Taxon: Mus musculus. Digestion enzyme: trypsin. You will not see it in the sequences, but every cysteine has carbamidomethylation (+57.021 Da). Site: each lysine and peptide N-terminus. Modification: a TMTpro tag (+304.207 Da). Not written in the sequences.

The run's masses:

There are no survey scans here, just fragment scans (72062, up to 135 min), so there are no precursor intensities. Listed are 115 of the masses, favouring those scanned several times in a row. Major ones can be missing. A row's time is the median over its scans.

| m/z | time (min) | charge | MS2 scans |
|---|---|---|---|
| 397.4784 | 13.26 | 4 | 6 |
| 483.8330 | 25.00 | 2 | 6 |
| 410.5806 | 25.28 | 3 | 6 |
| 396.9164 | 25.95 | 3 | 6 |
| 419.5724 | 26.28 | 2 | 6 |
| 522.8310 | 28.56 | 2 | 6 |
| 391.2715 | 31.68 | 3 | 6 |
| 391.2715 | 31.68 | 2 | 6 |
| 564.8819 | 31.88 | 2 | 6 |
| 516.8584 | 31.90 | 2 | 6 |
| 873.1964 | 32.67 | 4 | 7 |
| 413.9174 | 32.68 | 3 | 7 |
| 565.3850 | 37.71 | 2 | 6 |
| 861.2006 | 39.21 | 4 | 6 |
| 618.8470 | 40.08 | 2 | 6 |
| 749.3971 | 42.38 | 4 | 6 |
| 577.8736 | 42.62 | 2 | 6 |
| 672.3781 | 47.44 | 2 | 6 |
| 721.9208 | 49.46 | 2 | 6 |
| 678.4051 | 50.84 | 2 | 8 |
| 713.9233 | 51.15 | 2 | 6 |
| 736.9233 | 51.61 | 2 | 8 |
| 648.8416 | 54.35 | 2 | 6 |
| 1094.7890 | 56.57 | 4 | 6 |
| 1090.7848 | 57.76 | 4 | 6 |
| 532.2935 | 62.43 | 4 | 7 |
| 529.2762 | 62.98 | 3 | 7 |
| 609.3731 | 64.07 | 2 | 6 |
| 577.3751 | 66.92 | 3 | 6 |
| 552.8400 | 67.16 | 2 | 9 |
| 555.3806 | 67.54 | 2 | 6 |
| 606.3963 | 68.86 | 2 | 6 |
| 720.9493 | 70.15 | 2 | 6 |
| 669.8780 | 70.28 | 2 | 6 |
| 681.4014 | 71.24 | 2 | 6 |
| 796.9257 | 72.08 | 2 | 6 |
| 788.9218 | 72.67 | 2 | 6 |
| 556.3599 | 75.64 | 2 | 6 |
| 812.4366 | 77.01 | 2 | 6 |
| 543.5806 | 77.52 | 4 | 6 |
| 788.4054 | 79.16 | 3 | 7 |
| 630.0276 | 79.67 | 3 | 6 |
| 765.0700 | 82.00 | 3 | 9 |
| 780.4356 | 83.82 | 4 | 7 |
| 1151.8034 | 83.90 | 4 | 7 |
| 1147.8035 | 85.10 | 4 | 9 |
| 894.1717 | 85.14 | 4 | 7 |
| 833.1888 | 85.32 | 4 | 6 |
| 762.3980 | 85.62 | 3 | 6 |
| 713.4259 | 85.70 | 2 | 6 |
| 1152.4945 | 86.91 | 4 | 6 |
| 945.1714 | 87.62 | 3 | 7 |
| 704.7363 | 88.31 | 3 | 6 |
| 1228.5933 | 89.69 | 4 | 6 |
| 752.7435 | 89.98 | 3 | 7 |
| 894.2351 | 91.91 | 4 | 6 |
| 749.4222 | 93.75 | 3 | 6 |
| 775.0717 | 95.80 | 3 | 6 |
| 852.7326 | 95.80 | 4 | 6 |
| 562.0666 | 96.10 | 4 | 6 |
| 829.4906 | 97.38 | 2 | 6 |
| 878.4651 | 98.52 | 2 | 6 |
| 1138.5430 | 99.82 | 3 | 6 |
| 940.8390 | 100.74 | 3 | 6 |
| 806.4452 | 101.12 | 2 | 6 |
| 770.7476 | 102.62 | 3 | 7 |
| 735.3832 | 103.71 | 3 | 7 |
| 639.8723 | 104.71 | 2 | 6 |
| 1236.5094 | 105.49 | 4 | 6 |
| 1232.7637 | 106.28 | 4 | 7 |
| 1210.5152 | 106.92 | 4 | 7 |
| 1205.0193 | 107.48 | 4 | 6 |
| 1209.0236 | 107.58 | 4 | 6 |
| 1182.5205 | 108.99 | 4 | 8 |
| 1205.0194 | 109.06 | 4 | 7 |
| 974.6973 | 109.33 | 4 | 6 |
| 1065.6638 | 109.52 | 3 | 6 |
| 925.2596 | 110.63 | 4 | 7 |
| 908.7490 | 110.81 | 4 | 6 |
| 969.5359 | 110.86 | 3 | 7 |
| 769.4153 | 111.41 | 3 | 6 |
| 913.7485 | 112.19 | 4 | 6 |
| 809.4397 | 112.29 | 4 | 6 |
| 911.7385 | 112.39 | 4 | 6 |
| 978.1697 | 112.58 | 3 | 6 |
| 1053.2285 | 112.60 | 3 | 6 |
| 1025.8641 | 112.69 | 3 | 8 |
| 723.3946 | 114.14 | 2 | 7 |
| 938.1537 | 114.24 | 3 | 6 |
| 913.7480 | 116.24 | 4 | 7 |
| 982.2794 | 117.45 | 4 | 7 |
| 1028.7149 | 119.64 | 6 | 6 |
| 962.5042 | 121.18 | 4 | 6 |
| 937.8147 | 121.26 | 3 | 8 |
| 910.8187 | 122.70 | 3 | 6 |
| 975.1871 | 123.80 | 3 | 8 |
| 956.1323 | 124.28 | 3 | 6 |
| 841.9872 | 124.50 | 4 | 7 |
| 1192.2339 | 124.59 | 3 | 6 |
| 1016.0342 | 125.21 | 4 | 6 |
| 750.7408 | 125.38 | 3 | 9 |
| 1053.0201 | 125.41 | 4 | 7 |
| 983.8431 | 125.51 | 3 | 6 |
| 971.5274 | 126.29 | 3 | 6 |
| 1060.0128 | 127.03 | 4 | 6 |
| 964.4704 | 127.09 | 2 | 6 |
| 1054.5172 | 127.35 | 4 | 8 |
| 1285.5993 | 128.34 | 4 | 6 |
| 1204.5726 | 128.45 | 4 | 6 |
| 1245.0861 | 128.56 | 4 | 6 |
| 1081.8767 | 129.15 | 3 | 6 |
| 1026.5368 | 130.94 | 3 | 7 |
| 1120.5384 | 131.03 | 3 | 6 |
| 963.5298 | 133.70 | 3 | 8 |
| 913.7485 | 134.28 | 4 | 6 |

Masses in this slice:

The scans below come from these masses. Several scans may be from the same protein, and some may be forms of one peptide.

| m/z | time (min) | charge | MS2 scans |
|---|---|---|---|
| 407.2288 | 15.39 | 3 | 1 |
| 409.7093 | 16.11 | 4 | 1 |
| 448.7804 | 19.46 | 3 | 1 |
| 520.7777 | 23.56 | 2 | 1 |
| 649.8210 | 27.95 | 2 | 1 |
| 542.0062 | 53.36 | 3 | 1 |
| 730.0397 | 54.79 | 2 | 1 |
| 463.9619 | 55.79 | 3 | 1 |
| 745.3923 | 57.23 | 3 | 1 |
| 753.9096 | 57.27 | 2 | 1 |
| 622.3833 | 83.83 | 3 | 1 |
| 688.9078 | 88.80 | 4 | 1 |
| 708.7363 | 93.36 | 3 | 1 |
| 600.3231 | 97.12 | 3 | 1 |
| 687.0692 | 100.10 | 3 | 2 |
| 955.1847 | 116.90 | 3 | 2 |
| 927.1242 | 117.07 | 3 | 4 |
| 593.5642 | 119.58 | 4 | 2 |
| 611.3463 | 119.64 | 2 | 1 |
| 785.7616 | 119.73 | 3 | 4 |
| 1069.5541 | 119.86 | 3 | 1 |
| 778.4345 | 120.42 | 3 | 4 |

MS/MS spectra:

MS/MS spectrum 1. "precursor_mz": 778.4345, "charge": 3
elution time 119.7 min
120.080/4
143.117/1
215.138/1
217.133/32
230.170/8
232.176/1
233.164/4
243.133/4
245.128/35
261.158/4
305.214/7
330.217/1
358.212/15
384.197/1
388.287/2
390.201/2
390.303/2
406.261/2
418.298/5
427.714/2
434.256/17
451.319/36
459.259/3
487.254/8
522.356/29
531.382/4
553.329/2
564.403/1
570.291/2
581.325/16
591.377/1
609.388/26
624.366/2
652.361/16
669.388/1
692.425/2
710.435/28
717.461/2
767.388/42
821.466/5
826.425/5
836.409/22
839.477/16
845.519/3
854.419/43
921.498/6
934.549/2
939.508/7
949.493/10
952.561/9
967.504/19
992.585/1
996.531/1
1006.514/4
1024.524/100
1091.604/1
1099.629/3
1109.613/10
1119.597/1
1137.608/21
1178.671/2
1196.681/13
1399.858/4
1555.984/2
Marked peaks: [(451.32, "y1"), (522.36, "y2"), (609.39, "y3"), (710.44, "y4"), (839.48, "y5"), (952.56, "y6"), (1099.63, "y7"), (1196.68, "y8"), (434.26, "b1"), (581.33, "b2"), (652.36, "b3"), (767.39, "b4"), (854.42, "b5"), (967.50, "b6"), (1024.52, "b7"), (1137.61, "b8"), (591.38, "y3-H2O"), (692.43, "y4-H2O"), (821.47, "y5-H2O"), (934.55, "y6-H2O"), (1178.67, "y8-H2O"), (836.41, "b5-H2O"), (949.49, "b6-H2O"), (1006.51, "b7-H2O"), (1119.60, "b8-H2O"), (406.26, "a1"), (553.33, "a2"), (624.37, "a3"), (826.43, "a5"), (939.51, "a6"), (996.53, "a7"), (1109.61, "a8"), (215.14, "int LE-CO"), (217.13, "int PF-CO"), (233.16, "int FL-CO"), (243.13, "int LE"), (245.13, "int PF"), (261.16, "int FL"), (358.21, "int IPF"), (390.20, "int FLE"), (487.25, "int PFLE"), (120.08, "Imm-F"), (305.21, "tag ion")]
Peptide call: EFADSLGIPFLETSAK
Estimated probability: 99%
Lower-ranked matches: none
From: Ras-related protein Rab-1A (Rab1a, P62821)

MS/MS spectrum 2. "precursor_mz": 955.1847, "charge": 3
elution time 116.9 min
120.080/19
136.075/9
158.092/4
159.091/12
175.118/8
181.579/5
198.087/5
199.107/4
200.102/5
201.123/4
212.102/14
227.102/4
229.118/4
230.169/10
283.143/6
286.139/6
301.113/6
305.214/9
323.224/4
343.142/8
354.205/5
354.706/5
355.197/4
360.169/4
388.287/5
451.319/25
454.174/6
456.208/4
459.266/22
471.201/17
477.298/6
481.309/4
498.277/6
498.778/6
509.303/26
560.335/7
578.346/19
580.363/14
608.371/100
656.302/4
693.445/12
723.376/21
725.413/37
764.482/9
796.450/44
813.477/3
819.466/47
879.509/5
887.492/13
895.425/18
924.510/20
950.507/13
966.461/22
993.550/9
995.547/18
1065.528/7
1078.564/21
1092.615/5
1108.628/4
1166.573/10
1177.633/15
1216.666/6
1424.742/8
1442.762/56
Marked peaks: [(175.12, "y1"), (459.27, "y4"), (887.49, "y8"), (477.30, "b2"), (578.35, "b3"), (725.41, "b4"), (796.45, "b5"), (924.51, "b6"), (995.55, "b7"), (1108.63, "b8"), (158.09, "y1-NH3"), (1424.74, "y13-NH3"), (560.34, "b3-H2O"), (456.21, "int PETQ"), (120.08, "Imm-F"), (305.21, "tag ion")]
Peptide call: TATFAQALQSVPETQVSILDNGLR
Estimated probability: 90%
Lower-ranked matches: none
From: Cytochrome b-c1 complex subunit 1, mitochondrial (Uqcrc1, Q9CZ13)

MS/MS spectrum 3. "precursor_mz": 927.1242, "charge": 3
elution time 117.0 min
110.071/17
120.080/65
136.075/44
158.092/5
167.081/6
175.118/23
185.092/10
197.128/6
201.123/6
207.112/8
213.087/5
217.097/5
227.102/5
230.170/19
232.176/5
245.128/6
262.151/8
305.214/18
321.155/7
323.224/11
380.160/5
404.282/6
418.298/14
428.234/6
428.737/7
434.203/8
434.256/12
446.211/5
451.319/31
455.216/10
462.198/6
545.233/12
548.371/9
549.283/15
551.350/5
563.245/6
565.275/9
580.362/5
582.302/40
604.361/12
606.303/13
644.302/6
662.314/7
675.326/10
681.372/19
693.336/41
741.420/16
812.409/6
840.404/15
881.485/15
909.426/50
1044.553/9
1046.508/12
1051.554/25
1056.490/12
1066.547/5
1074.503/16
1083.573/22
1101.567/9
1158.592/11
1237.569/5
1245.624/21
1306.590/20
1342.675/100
Marked peaks: [(175.12, "y1"), (582.30, "y4"), (681.37, "y5"), (881.49, "y7"), (1044.55, "y8"), (1101.57, "y9"), (1158.59, "y10"), (1245.62, "y11"), (1342.68, "y12"), (434.26, "b1"), (549.28, "b2"), (606.30, "b3"), (693.34, "b4"), (840.40, "b5"), (1074.50, "b7"), (1237.57, "b8"), (158.09, "y1-NH3"), (321.16, "y2-NH3"), (565.28, "y4-NH3"), (675.33, "b4-H2O"), (909.43, "b6-H2O"), (1056.49, "b7-H2O"), (1306.59, "b9-H2O"), (812.41, "a5"), (1046.51, "a7"), (167.08, "int PS-H2O"), (185.09, "int PS"), (197.13, "int VP"), (201.12, "int SL"), (245.13, "int PF"), (462.20, "int PSGGY"), (563.25, "int PSGGYT"), (120.08, "Imm-F"), (136.08, "Imm-Y"), (305.21, "tag ion")]
Peptide call: EDGSFSFYSLPSGGYTVVPFYR
Estimated probability: 99%
Lower-ranked matches: none
From: BOS complex subunit NOMO1 (Nomo1, Q6GQT9)

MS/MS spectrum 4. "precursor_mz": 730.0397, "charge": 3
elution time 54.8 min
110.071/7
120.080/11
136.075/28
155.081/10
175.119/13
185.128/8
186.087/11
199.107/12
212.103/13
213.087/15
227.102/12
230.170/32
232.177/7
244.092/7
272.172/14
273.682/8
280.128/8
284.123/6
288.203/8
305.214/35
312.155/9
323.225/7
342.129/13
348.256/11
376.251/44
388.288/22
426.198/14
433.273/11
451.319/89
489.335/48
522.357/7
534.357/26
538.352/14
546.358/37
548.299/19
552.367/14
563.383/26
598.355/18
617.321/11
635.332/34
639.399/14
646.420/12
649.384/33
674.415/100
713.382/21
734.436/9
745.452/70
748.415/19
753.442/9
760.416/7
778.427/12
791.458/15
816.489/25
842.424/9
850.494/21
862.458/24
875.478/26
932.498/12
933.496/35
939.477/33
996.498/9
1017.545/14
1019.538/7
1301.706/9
Marked peaks: [(451.32, "y1"), (598.36, "y2"), (713.38, "y3"), (842.42, "y4"), (939.48, "y5"), (996.50, "y6"), (376.25, "b1"), (489.34, "b2"), (546.36, "b3"), (674.42, "b4"), (745.45, "b5"), (816.49, "b6"), (534.36, "y2-CH4SO"), (649.38, "y3-CH4SO"), (778.43, "y4-CH4SO"), (875.48, "y5-CH4SO"), (932.50, "y6-CH4SO"), (1019.54, "y7-CH4SO"), (348.26, "a1"), (646.42, "a4"), (155.08, "int GP"), (186.09, "int GQ"), (199.11, "int PE-CO"), (227.10, "int PE"), (284.12, "int GPE"), (342.13, "int PED"), (305.21, "tag ion")]
Peptide call: ALGQAASDSSGPEDM[Oxidation]K
Estimated probability: 99%
Lower-ranked matches: none
From: BOS complex subunit NOMO1 (Nomo1, Q6GQT9)

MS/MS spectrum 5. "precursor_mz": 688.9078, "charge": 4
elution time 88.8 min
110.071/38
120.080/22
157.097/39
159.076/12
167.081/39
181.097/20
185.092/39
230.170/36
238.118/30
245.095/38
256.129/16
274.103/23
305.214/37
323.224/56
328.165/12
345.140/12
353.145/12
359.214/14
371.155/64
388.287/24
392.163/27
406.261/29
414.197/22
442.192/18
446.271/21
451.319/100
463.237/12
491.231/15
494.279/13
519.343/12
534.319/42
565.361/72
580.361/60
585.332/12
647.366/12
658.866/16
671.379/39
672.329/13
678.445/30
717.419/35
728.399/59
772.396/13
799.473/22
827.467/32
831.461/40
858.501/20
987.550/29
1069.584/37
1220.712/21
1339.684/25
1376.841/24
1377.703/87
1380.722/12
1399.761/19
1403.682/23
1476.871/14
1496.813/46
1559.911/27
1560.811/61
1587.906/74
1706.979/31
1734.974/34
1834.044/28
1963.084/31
Marked peaks: no ion series assigned
Peptide call: not identified

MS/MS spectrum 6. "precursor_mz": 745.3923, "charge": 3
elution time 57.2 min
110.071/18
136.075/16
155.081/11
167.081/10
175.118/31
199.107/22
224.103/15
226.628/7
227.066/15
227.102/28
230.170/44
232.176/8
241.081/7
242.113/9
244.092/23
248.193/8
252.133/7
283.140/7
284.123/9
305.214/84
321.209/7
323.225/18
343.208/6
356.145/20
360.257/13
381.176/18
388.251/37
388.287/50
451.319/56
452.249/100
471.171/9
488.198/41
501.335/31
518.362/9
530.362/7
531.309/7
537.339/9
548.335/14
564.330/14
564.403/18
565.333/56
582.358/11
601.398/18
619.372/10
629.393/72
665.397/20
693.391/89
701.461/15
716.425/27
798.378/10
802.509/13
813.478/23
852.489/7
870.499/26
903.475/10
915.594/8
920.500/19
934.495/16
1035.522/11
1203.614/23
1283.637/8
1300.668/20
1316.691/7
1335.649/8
Marked peaks: [(488.20, "y4"), (920.50, "y5"), (1035.52, "y6"), (1203.61, "y8"), (1300.67, "y9"), (452.25, "b1"), (565.33, "b2"), (693.39, "b3"), (934.50, "b6"), (244.09, "y2-H2O"), (471.17, "y4-NH3"), (903.48, "y5-NH3"), (1283.64, "y9-NH3"), (501.34, "b2-CH4SO"), (629.39, "b3-CH4SO"), (813.48, "b5-CH4SO"), (870.50, "b6-CH4SO"), (537.34, "a2"), (665.40, "a3"), (224.10, "int PSG-H2O"), (242.11, "int PSG"), (252.13, "int GPP"), (284.12, "int PAD"), (356.15, "int PEE"), (381.18, "int PPAD"), (619.37, "int ADK"), (716.43, "int PADK"), (305.21, "tag ion")]
Peptide call: M[Oxidation]LQPSGPPADKPEEN
Estimated probability: 99%
Lower-ranked matches: none
From: Splicing factor 3B subunit 5 (Sf3b5, Q923D4)

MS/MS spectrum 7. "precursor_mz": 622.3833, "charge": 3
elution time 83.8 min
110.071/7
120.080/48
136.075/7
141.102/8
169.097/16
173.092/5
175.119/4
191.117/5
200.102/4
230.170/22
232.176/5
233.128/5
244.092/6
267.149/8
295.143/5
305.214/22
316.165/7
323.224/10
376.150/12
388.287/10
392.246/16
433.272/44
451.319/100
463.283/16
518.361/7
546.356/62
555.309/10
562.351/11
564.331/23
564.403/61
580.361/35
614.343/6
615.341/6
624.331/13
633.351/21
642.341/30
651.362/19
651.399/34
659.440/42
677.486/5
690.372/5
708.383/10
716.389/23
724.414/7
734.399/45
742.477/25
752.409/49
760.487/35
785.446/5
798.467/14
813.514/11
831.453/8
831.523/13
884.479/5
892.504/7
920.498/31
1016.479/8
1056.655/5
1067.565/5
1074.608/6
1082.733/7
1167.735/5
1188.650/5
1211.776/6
Marked peaks: [(451.32, "y1"), (564.40, "y2"), (677.49, "y3"), (433.27, "b1"), (546.36, "b2"), (659.44, "b3"), (760.49, "b4"), (831.52, "b5"), (1074.61, "b7"), (1188.65, "b8"), (742.48, "b4-H2O"), (813.51, "b5-H2O"), (518.36, "a2"), (173.09, "int TA"), (200.10, "int AQ"), (244.09, "int QD"), (305.21, "tag ion")]
Peptide call: QIITAQDNIIK
Estimated probability: 99%
Lower-ranked matches: none
From: Structural maintenance of chromosomes protein 2 (Smc2, Q8CG48)

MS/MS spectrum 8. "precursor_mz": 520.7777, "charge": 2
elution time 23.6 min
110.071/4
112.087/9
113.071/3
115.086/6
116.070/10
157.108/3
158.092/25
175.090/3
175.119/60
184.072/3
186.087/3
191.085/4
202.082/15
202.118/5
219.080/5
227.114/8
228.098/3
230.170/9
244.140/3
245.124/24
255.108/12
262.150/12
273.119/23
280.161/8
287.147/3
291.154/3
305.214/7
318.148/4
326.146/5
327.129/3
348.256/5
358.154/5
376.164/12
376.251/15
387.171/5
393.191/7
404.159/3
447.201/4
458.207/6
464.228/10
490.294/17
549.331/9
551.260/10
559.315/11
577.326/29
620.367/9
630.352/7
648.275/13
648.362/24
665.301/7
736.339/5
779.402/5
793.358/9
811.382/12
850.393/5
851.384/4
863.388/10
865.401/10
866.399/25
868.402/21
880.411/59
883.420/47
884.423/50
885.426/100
Marked peaks: [(175.12, "y1"), (262.15, "y2"), (393.19, "y3"), (464.23, "y4"), (551.26, "y5"), (665.30, "y6"), (376.25, "b1"), (490.29, "b2"), (577.33, "b3"), (648.36, "b4"), (779.40, "b5"), (157.11, "y1-H2O"), (158.09, "y1-NH3"), (244.14, "y2-H2O"), (245.12, "y2-NH3"), (376.16, "y3-NH3"), (447.20, "y4-NH3"), (648.28, "y6-NH3"), (559.32, "b3-H2O"), (630.35, "b4-H2O"), (348.26, "a1"), (549.33, "a3"), (620.37, "a4"), (255.11, "int NSA-H2O"), (273.12, "int NSA"), (404.16, "int NSAM"), (112.09, "Imm-R-NH3"), (305.21, "tag ion")]
Peptide call: ANSAMSR
Estimated probability: 99%
Lower-ranked matches: none
From: Carbohydrate sulfotransferase 11 (Chst11, Q9JME2)

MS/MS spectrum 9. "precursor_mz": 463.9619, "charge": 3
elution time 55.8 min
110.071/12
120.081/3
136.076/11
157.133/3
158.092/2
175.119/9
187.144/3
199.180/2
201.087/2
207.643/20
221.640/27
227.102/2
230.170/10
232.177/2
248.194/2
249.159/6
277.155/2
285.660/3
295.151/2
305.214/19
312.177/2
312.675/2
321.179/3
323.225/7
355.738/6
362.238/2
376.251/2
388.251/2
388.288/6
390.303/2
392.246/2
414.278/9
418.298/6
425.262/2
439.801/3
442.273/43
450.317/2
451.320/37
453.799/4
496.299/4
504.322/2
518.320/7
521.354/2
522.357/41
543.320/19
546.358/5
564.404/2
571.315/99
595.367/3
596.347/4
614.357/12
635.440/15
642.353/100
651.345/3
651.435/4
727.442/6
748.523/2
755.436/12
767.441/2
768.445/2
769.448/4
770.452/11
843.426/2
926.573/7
Marked peaks: [(451.32, "y1"), (522.36, "y2"), (635.44, "y3"), (748.52, "y4"), (442.27, "b1"), (221.64, "b1++"), (571.32, "b2"), (642.35, "b3"), (755.44, "b4"), (277.16, "b2-H2O++"), (312.68, "b3-H2O++"), (414.28, "a1"), (543.32, "a2"), (614.36, "a3"), (727.44, "a4"), (201.09, "int EA"), (110.07, "Imm-H"), (305.21, "tag ion")]
Peptide call: HEALLAK
Estimated probability: 99%
Lower-ranked matches: none
From: Structural maintenance of chromosomes protein 2 (Smc2, Q8CG48)

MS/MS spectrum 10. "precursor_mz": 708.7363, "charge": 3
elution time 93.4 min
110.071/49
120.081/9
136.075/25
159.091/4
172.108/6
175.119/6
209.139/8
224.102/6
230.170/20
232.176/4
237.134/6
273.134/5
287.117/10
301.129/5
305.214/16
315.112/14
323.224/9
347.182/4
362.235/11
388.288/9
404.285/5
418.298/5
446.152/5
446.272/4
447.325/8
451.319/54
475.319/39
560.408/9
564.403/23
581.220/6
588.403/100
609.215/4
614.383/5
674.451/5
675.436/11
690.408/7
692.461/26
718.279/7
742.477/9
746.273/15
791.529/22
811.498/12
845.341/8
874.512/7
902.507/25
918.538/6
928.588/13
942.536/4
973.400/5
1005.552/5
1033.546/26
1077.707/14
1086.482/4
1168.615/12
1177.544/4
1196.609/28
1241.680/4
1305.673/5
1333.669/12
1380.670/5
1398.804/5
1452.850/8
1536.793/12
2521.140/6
Marked peaks: [(451.32, "y1"), (564.40, "y2"), (692.46, "y3"), (791.53, "y4"), (928.59, "y5"), (1536.79, "y10"), (362.24, "b1"), (475.32, "b2"), (588.40, "b3"), (742.48, "b5"), (902.51, "b6"), (1033.55, "b7"), (1196.61, "b8"), (1333.67, "b9"), (674.45, "y3-H2O"), (675.44, "y3-NH3"), (447.33, "a2"), (560.41, "a3"), (874.51, "a6"), (1005.55, "a7"), (1168.62, "a8"), (1305.67, "a9"), (209.14, "int HV-CO"), (237.13, "int HV"), (273.13, "int YH-CO"), (301.13, "int YH"), (315.11, "int PGC"), (446.15, "int PGCM"), (609.22, "int PGCMY"), (746.27, "int PGCMYH"), (110.07, "Imm-H"), (136.08, "Imm-Y"), (305.21, "tag ion")]
Peptide call: GLLPGCMYHVQLK
Estimated probability: 99%
Lower-ranked matches: none
From: BOS complex subunit NOMO1 (Nomo1, Q6GQT9)

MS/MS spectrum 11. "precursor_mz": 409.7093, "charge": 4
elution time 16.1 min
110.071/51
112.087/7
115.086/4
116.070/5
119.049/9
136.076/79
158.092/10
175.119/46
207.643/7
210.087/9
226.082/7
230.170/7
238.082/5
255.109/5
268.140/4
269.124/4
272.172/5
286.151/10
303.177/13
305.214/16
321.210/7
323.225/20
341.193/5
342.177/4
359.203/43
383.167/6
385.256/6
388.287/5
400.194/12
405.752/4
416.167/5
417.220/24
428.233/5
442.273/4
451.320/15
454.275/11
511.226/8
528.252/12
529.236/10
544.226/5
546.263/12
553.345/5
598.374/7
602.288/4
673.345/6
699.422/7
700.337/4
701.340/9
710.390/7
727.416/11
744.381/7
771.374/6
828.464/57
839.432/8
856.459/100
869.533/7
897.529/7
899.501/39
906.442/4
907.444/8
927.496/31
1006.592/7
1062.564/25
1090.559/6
Marked peaks: [(175.12, "y1"), (303.18, "y2"), (417.22, "y3"), (546.26, "y4"), (442.27, "b1"), (598.37, "b2"), (727.42, "b3"), (856.46, "b4"), (927.50, "b5"), (1090.56, "b6"), (158.09, "y1-NH3"), (286.15, "y2-NH3"), (400.19, "y3-NH3"), (528.25, "y4-H2O"), (529.24, "y4-NH3"), (710.39, "b3-NH3"), (839.43, "b4-NH3"), (699.42, "a3"), (828.46, "a4"), (899.50, "a5"), (1062.56, "a6"), (110.07, "Imm-H"), (112.09, "Imm-R-NH3"), (136.08, "Imm-Y"), (305.21, "tag ion")]
Peptide call: HREEAYENQR
Estimated probability: 99%
Lower-ranked matches: none
From: Tectonin beta-propeller repeat-containing protein 1 (Tecpr1, Q80VP0)

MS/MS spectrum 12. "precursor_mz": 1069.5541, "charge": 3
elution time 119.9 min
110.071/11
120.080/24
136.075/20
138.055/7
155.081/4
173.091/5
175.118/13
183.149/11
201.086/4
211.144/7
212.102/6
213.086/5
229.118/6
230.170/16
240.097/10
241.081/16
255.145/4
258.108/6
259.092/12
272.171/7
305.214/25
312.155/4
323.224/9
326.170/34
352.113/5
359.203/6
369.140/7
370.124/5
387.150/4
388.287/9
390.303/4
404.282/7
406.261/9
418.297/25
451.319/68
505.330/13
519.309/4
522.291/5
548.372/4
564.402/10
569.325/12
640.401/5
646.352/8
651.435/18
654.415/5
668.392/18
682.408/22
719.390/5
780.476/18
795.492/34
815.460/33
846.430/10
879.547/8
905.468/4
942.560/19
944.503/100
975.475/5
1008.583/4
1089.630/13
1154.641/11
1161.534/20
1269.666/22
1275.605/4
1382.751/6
Marked peaks: [(451.32, "y1"), (564.40, "y2"), (651.44, "y3"), (780.48, "y4"), (879.55, "y5"), (1008.58, "y6"), (418.30, "b1"), (505.33, "b2"), (668.39, "b3"), (815.46, "b4"), (944.50, "b5"), (1154.64, "b7"), (1269.67, "b8"), (1382.75, "b9"), (390.30, "a1"), (640.40, "a3"), (155.08, "int TA-H2O"), (173.09, "int TA"), (183.15, "int PI-CO"), (201.09, "int AE"), (211.14, "int PI"), (229.12, "int ID"), (240.10, "int EQ-H2O"), (241.08, "int EE-H2O"), (258.11, "int EQ"), (259.09, "int EE"), (326.17, "int PID"), (369.14, "int EEQ-H2O"), (387.15, "int EEQ"), (120.08, "Imm-F"), (136.08, "Imm-Y"), (305.21, "tag ion")]
Peptide call: LSYFEPIDITAEEEQEEVESLK
Estimated probability: 99%
Lower-ranked matches: none
From: Pantothenate kinase 3 (Pank3, Q8R2W9)

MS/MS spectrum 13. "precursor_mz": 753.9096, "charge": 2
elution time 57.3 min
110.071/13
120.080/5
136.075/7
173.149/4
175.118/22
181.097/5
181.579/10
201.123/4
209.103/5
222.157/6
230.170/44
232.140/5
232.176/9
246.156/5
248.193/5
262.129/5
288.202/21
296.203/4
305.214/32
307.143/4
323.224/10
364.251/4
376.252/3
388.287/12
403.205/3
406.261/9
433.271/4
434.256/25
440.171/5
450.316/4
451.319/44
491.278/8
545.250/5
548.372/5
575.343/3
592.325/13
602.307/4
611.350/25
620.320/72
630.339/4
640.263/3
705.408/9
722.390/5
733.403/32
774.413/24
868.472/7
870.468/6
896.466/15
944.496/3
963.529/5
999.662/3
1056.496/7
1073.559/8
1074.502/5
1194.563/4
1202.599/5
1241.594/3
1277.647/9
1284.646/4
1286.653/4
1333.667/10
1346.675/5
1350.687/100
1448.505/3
Marked peaks: [(451.32, "y1"), (611.35, "y2"), (774.41, "y3"), (1073.56, "y6"), (434.26, "b1"), (491.28, "b2"), (620.32, "b3"), (733.40, "b4"), (896.47, "b5"), (1056.50, "b6"), (870.47, "y4-NH3"), (602.31, "b3-H2O"), (406.26, "a1"), (592.33, "a3"), (705.41, "a4"), (868.47, "a5"), (136.08, "Imm-Y"), (305.21, "tag ion")]
Peptide call: EGEIYCK
Estimated probability: 99%
Lower-ranked matches: none
From: Cysteine and glycine-rich protein 2 (Csrp2, P97314)

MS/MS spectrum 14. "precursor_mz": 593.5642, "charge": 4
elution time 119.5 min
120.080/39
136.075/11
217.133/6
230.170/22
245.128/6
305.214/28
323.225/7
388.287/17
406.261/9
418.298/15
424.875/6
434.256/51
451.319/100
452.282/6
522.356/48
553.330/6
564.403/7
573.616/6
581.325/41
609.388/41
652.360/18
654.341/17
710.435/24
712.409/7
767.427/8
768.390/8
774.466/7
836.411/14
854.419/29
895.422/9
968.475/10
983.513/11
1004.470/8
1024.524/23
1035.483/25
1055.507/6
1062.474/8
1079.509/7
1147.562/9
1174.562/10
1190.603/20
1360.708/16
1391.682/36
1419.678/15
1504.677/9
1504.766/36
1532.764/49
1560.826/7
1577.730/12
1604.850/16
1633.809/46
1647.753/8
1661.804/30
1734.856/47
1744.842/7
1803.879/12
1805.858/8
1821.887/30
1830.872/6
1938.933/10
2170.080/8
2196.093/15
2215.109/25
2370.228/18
Marked peaks: no ion series assigned
Peptide call: no confident match

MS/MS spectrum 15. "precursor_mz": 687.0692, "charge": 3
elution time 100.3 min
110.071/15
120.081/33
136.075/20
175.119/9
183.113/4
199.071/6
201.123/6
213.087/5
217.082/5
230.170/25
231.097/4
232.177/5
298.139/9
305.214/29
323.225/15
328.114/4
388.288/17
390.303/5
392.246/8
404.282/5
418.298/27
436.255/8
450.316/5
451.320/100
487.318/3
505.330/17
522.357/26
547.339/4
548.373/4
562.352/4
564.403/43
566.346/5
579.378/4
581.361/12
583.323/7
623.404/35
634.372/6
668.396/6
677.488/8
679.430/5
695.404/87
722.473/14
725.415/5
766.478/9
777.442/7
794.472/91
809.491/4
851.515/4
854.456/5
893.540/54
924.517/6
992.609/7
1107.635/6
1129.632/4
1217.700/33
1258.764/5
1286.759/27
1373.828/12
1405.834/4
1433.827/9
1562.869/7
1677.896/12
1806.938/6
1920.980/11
Marked peaks: [(451.32, "y1"), (522.36, "y2"), (623.40, "y3"), (722.47, "y4"), (851.52, "y5"), (418.30, "b1"), (581.36, "b2"), (695.40, "b3"), (794.47, "b4"), (893.54, "b5"), (992.61, "b6"), (1107.64, "b7"), (505.33, "y2-NH3"), (777.44, "b4-NH3"), (390.30, "a1"), (766.48, "a4"), (183.11, "int VT-H2O"), (199.07, "int DT-H2O"), (201.12, "int VT"), (213.09, "int TE-H2O"), (217.08, "int DT"), (231.10, "int TE"), (136.08, "Imm-Y"), (305.21, "tag ion")]
Peptide call: LYNVVVDTEVTAK
Estimated probability: 99%
Lower-ranked matches: none
From: Structural maintenance of chromosomes protein 2 (Smc2, Q8CG48)

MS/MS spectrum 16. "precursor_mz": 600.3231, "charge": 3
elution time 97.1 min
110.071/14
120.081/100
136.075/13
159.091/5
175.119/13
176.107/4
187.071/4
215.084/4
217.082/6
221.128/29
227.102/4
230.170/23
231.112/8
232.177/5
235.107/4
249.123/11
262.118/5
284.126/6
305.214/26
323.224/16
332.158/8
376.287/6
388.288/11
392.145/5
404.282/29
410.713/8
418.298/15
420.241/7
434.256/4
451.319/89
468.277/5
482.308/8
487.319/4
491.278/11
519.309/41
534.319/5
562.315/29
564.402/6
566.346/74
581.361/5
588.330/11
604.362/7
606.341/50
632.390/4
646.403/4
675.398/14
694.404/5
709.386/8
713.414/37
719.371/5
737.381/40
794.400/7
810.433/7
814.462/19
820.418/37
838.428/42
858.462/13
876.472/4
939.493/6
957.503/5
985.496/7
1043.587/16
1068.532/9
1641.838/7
Marked peaks: [(451.32, "y1"), (566.35, "y2"), (713.41, "y3"), (814.46, "y4"), (404.28, "b1"), (519.31, "b2"), (606.34, "b3"), (737.38, "b4"), (838.43, "b5"), (985.50, "b6"), (588.33, "b3-H2O"), (719.37, "b4-H2O"), (820.42, "b5-H2O"), (1068.53, "b7-H2O"), (376.29, "a1"), (709.39, "a4"), (810.43, "a5"), (957.50, "a6"), (221.13, "int TF-CO"), (231.11, "int TF-H2O"), (249.12, "int TF"), (120.08, "Imm-F"), (305.21, "tag ion")]
Peptide call: VN[Deamidated]SMTFTFDK
Estimated probability: 99%
Lower-ranked matches: none
From: BOS complex subunit NOMO1 (Nomo1, Q6GQT9)

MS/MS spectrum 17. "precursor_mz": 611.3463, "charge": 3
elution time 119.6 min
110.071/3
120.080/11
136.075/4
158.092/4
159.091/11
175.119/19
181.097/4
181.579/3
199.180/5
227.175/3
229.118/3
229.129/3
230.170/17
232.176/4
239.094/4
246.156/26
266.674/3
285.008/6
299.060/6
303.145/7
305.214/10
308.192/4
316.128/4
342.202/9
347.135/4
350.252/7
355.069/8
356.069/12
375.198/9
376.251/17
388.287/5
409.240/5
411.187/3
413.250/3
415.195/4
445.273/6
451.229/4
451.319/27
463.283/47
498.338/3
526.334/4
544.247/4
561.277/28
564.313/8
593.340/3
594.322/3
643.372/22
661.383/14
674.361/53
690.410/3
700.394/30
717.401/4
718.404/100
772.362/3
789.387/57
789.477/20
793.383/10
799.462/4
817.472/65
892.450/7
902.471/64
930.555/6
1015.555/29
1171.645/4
Marked peaks: [(175.12, "y1"), (246.16, "y2"), (375.20, "y3"), (561.28, "y4"), (674.36, "y5"), (789.39, "y6"), (902.47, "y7"), (1015.56, "y8"), (1171.65, "y10"), (376.25, "b1"), (463.28, "b2"), (661.38, "b4"), (718.40, "b5"), (817.47, "b6"), (930.56, "b7"), (158.09, "y1-NH3"), (229.13, "y2-NH3"), (544.25, "y4-NH3"), (772.36, "y6-NH3"), (445.27, "b2-H2O"), (643.37, "b4-H2O"), (700.39, "b5-H2O"), (799.46, "b6-H2O"), (690.41, "a5"), (789.48, "a6"), (199.18, "int IL-CO"), (227.18, "int IL"), (229.12, "int LD"), (316.13, "int WE"), (342.20, "int ILD"), (415.20, "int DLW"), (159.09, "Imm-W"), (305.21, "tag ion")]
Peptide call: ASPTGVILDLWEAR
Estimated probability: 99%
Lower-ranked matches: none
From: Netrin receptor UNC5B (Unc5b, Q8K1S3)

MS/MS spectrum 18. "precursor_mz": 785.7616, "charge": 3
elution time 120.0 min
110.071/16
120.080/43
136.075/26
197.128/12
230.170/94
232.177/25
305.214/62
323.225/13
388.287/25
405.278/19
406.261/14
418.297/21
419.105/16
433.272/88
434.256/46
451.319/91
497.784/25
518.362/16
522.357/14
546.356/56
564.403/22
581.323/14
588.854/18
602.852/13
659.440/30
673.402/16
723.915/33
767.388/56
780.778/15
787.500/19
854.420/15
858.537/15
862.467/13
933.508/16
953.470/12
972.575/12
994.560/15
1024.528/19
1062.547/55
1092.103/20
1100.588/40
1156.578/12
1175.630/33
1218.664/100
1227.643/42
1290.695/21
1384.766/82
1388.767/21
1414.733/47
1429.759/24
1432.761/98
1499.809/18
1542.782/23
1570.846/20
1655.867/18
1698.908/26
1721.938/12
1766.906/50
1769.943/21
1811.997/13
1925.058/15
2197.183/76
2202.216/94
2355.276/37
Compared with scan 1, this peptide measures about 21.98 Da heavier. Recurring here: scan 1's b1, b2, b4, b5, b7, y1 and y2. Moved by the same mass: scan 1's y8 to 1218.66.
Marked peaks: [(451.32, "y1"), (522.36, "y2"), (1218.66, "y8"), (1388.77, "y10"), (434.26, "b1"), (581.32, "b2"), (767.39, "b4"), (854.42, "b5"), (1024.53, "b7"), (406.26, "a1"), (2355.28, "prec"), (120.08, "Imm-F"), (305.21, "tag ion")]
Peptide call: EFADSLGIPFLETSAK plus a sodium ion in place of a proton (+21.982 Da), site not determined
Estimated probability: 90%
Lower-ranked matches: none
From: Ras-related protein Rab-1A (Rab1a, P62821)

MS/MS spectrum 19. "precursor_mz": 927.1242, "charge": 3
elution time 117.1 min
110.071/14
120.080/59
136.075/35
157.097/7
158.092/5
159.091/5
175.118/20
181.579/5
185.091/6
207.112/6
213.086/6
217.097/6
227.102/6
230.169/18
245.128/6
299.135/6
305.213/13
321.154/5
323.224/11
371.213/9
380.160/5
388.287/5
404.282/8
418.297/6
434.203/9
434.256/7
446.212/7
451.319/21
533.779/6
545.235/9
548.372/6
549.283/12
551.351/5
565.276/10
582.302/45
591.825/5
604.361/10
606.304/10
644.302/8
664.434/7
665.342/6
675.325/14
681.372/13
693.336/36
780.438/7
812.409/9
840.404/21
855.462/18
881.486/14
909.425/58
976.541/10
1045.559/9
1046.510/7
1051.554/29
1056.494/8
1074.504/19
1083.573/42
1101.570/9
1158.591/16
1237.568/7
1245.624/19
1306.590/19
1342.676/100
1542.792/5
The same precursor as scan 3 and at about the same time. Shared peaks include scan 3's y1, y4, y5, y7, y9, y10, y11 and y12.
Marked peaks: [(175.12, "y1"), (582.30, "y4"), (681.37, "y5"), (780.44, "y6"), (881.49, "y7"), (1101.57, "y9"), (1158.59, "y10"), (1245.62, "y11"), (1342.68, "y12"), (1542.79, "y14"), (434.26, "b1"), (549.28, "b2"), (606.30, "b3"), (693.34, "b4"), (840.40, "b5"), (1074.50, "b7"), (1237.57, "b8"), (158.09, "y1-NH3"), (321.15, "y2-NH3"), (565.28, "y4-NH3"), (675.33, "b4-H2O"), (909.43, "b6-H2O"), (1056.49, "b7-H2O"), (1306.59, "b9-H2O"), (665.34, "a4"), (812.41, "a5"), (1046.51, "a7"), (157.10, "int PS-CO"), (185.09, "int PS"), (245.13, "int PF"), (299.14, "int PSGG"), (545.24, "int FSFY"), (120.08, "Imm-F"), (136.08, "Imm-Y"), (305.21, "tag ion")]
Peptide call: EDGSFSFYSLPSGGYTVVPFYR
Estimated probability: 99%
Lower-ranked matches: none
From: BOS complex subunit NOMO1 (Nomo1, Q6GQT9)

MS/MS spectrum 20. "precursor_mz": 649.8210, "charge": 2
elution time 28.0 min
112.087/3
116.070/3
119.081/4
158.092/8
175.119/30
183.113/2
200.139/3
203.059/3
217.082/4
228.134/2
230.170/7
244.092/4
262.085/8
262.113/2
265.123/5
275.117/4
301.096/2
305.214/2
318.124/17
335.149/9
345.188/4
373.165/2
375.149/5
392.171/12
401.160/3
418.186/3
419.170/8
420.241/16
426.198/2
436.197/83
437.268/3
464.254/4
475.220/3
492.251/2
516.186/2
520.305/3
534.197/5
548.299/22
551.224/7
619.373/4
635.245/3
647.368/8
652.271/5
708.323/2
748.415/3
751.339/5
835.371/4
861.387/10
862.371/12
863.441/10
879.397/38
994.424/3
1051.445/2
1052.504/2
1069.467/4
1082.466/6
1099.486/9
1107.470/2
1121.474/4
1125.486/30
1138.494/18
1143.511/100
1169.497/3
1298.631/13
Marked peaks: [(175.12, "y1"), (335.15, "y2"), (436.20, "y3"), (551.22, "y4"), (652.27, "y5"), (751.34, "y6"), (879.40, "y7"), (420.24, "b1"), (548.30, "b2"), (647.37, "b3"), (748.42, "b4"), (863.44, "b5"), (158.09, "y1-NH3"), (318.12, "y2-NH3"), (418.19, "y3-H2O"), (419.17, "y3-NH3"), (534.20, "y4-NH3"), (635.25, "y5-NH3"), (861.39, "y7-H2O"), (862.37, "y7-NH3"), (520.31, "a2"), (619.37, "a3"), (1298.63, "prec"), (200.14, "int QV-CO"), (217.08, "int TD"), (228.13, "int QV"), (262.09, "int TC"), (112.09, "Imm-R-NH3"), (305.21, "tag ion")]
Peptide call: DQVTDTCR
Estimated probability: 99%
Lower-ranked matches: none
From: Carbohydrate sulfotransferase 11 (Chst11, Q9JME2)

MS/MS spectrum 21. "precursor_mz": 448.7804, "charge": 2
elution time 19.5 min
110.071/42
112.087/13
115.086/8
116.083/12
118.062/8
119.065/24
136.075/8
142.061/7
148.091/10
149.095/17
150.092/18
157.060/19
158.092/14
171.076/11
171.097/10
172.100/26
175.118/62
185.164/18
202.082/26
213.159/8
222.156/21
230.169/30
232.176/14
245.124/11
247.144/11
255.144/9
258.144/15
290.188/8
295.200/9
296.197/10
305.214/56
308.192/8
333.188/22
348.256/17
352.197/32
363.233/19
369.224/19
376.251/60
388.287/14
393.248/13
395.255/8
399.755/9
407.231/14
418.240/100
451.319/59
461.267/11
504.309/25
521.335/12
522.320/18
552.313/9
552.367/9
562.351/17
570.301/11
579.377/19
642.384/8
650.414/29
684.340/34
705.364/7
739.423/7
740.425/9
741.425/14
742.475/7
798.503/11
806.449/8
Marked peaks: no ion series assigned
Peptide call: unassigned

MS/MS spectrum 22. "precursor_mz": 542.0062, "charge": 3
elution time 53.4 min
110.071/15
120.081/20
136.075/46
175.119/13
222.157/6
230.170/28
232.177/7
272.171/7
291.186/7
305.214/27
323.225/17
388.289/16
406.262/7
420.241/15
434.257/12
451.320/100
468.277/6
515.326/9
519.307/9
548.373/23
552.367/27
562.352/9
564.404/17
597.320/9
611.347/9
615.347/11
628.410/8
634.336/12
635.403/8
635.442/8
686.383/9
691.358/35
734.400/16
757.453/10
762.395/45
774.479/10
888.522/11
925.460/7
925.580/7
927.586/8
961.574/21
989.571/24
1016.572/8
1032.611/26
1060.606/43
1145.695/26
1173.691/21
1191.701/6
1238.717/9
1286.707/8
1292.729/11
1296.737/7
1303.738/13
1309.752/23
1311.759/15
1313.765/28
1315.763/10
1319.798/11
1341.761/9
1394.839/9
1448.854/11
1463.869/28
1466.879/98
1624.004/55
Marked peaks: [(451.32, "y1"), (564.40, "y2"), (635.44, "y3"), (323.23, "b3++"), (774.48, "b4"), (888.52, "b5"), (989.57, "b6"), (1060.61, "b7"), (1173.69, "b8"), (515.33, "b2-NH3"), (628.41, "b3-NH3"), (757.45, "b4-NH3"), (961.57, "a6"), (1032.61, "a7"), (1145.70, "a8"), (1624.00, "prec"), (305.21, "tag ion")]
Peptide call: RALENTAIK
Estimated probability: 99%
Lower-ranked matches: none
From: Tripeptidyl-peptidase 2 (Tpp2, Q64514)

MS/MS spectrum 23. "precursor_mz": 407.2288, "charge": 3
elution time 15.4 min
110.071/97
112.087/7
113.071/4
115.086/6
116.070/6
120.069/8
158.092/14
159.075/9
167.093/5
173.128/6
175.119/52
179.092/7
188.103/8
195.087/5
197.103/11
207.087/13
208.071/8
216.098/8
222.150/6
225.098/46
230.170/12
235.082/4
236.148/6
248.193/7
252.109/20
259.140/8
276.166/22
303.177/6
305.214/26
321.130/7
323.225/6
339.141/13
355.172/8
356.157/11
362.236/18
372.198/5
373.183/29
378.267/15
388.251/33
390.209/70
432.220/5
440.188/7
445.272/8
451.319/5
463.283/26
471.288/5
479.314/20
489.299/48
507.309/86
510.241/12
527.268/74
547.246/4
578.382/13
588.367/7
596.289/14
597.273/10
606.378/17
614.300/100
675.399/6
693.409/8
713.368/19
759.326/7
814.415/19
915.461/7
Marked peaks: [(175.12, "y1"), (276.17, "y2"), (390.21, "y3"), (527.27, "y4"), (614.30, "y5"), (713.37, "y6"), (814.42, "y7"), (507.31, "b2"), (606.38, "b3"), (693.41, "b4"), (158.09, "y1-NH3"), (259.14, "y2-NH3"), (372.20, "y3-H2O"), (373.18, "y3-NH3"), (510.24, "y4-NH3"), (596.29, "y5-H2O"), (597.27, "y5-NH3"), (489.30, "b2-H2O"), (588.37, "b3-H2O"), (675.40, "b4-H2O"), (378.27, "a1"), (479.31, "a2"), (578.38, "a3"), (188.10, "int NT-CO"), (197.10, "int SH-CO"), (207.09, "int SH-H2O"), (216.10, "int NT"), (225.10, "int SH"), (252.11, "int HN"), (321.13, "int SHN-H2O"), (339.14, "int SHN"), (440.19, "int SHNT"), (110.07, "Imm-H"), (112.09, "Imm-R-NH3"), (305.21, "tag ion")]
Peptide call: TTVSHNTR
Estimated probability: 99%
Lower-ranked matches: none
From: NADH-cytochrome b5 reductase 1 (Cyb5r1, Q9DB73)

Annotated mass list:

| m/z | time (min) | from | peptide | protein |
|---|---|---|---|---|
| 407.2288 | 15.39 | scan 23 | TTVSHNTR | Cyb5r1 |
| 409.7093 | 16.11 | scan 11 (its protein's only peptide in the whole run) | HREEAYENQR | Tecpr1 (rests on one peptide) |
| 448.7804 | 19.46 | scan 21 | unknown | - |
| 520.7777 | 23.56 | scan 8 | ANSAMSR | Chst11 |
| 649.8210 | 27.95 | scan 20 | DQVTDTCR | Chst11 |
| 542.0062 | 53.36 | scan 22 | RALENTAIK | Tpp2 |
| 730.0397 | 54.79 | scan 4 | ALGQAASDSSGPEDM[Oxidation]K | Nomo1 |
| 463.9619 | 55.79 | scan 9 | HEALLAK | Smc2 |
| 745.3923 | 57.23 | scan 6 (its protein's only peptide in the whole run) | M[Oxidation]LQPSGPPADKPEEN | Sf3b5 (rests on one peptide) |
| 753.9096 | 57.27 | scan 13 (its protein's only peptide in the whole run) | EGEIYCK | Csrp2 (rests on one peptide) |
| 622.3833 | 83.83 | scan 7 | QIITAQDNIIK | Smc2 |
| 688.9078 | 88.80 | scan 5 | unknown | - |
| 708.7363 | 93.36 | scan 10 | GLLPGCMYHVQLK | Nomo1 |
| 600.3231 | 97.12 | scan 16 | VN[Deamidated]SMTFTFDK | Nomo1 |
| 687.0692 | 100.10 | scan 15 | LYNVVVDTEVTAK | Smc2 |
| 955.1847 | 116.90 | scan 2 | TATFAQALQSVPETQVSILDNGLR | Uqcrc1 |
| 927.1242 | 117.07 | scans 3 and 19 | EDGSFSFYSLPSGGYTVVPFYR | Nomo1 |
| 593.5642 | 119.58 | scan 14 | unknown | - |
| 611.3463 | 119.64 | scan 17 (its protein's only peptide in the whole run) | ASPTGVILDLWEAR | Unc5b (rests on one peptide) |
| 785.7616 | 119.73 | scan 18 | EFADSLGIPFLETSAK, carrying a sodium ion in place of a proton (+21.982 Da) at an undetermined site | Rab1a |
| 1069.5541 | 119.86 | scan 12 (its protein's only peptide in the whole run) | LSYFEPIDITAEEEQEEVESLK | Pank3 (rests on one peptide) |
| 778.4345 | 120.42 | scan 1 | EFADSLGIPFLETSAK | Rab1a |

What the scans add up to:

- Scans 3, 4, 10, 16 and 19: 4 peptides of BOS complex subunit NOMO1 (Nomo1, Q6GQT9). These scans cover residues 267-288, 532-541, 999-1011 and 1188-1203 of its 1214 residues.
- Scans 7, 9 and 15: 3 peptides of Structural maintenance of chromosomes protein 2 (Smc2, Q8CG48). These scans cover residues 496-502, 549-561 and 880-890 of its 1191 residues.
- Scans 8 and 20: 2 peptides of Carbohydrate sulfotransferase 11 (Chst11, Q9JME2). These scans cover residues 83-97 of its 352 residues.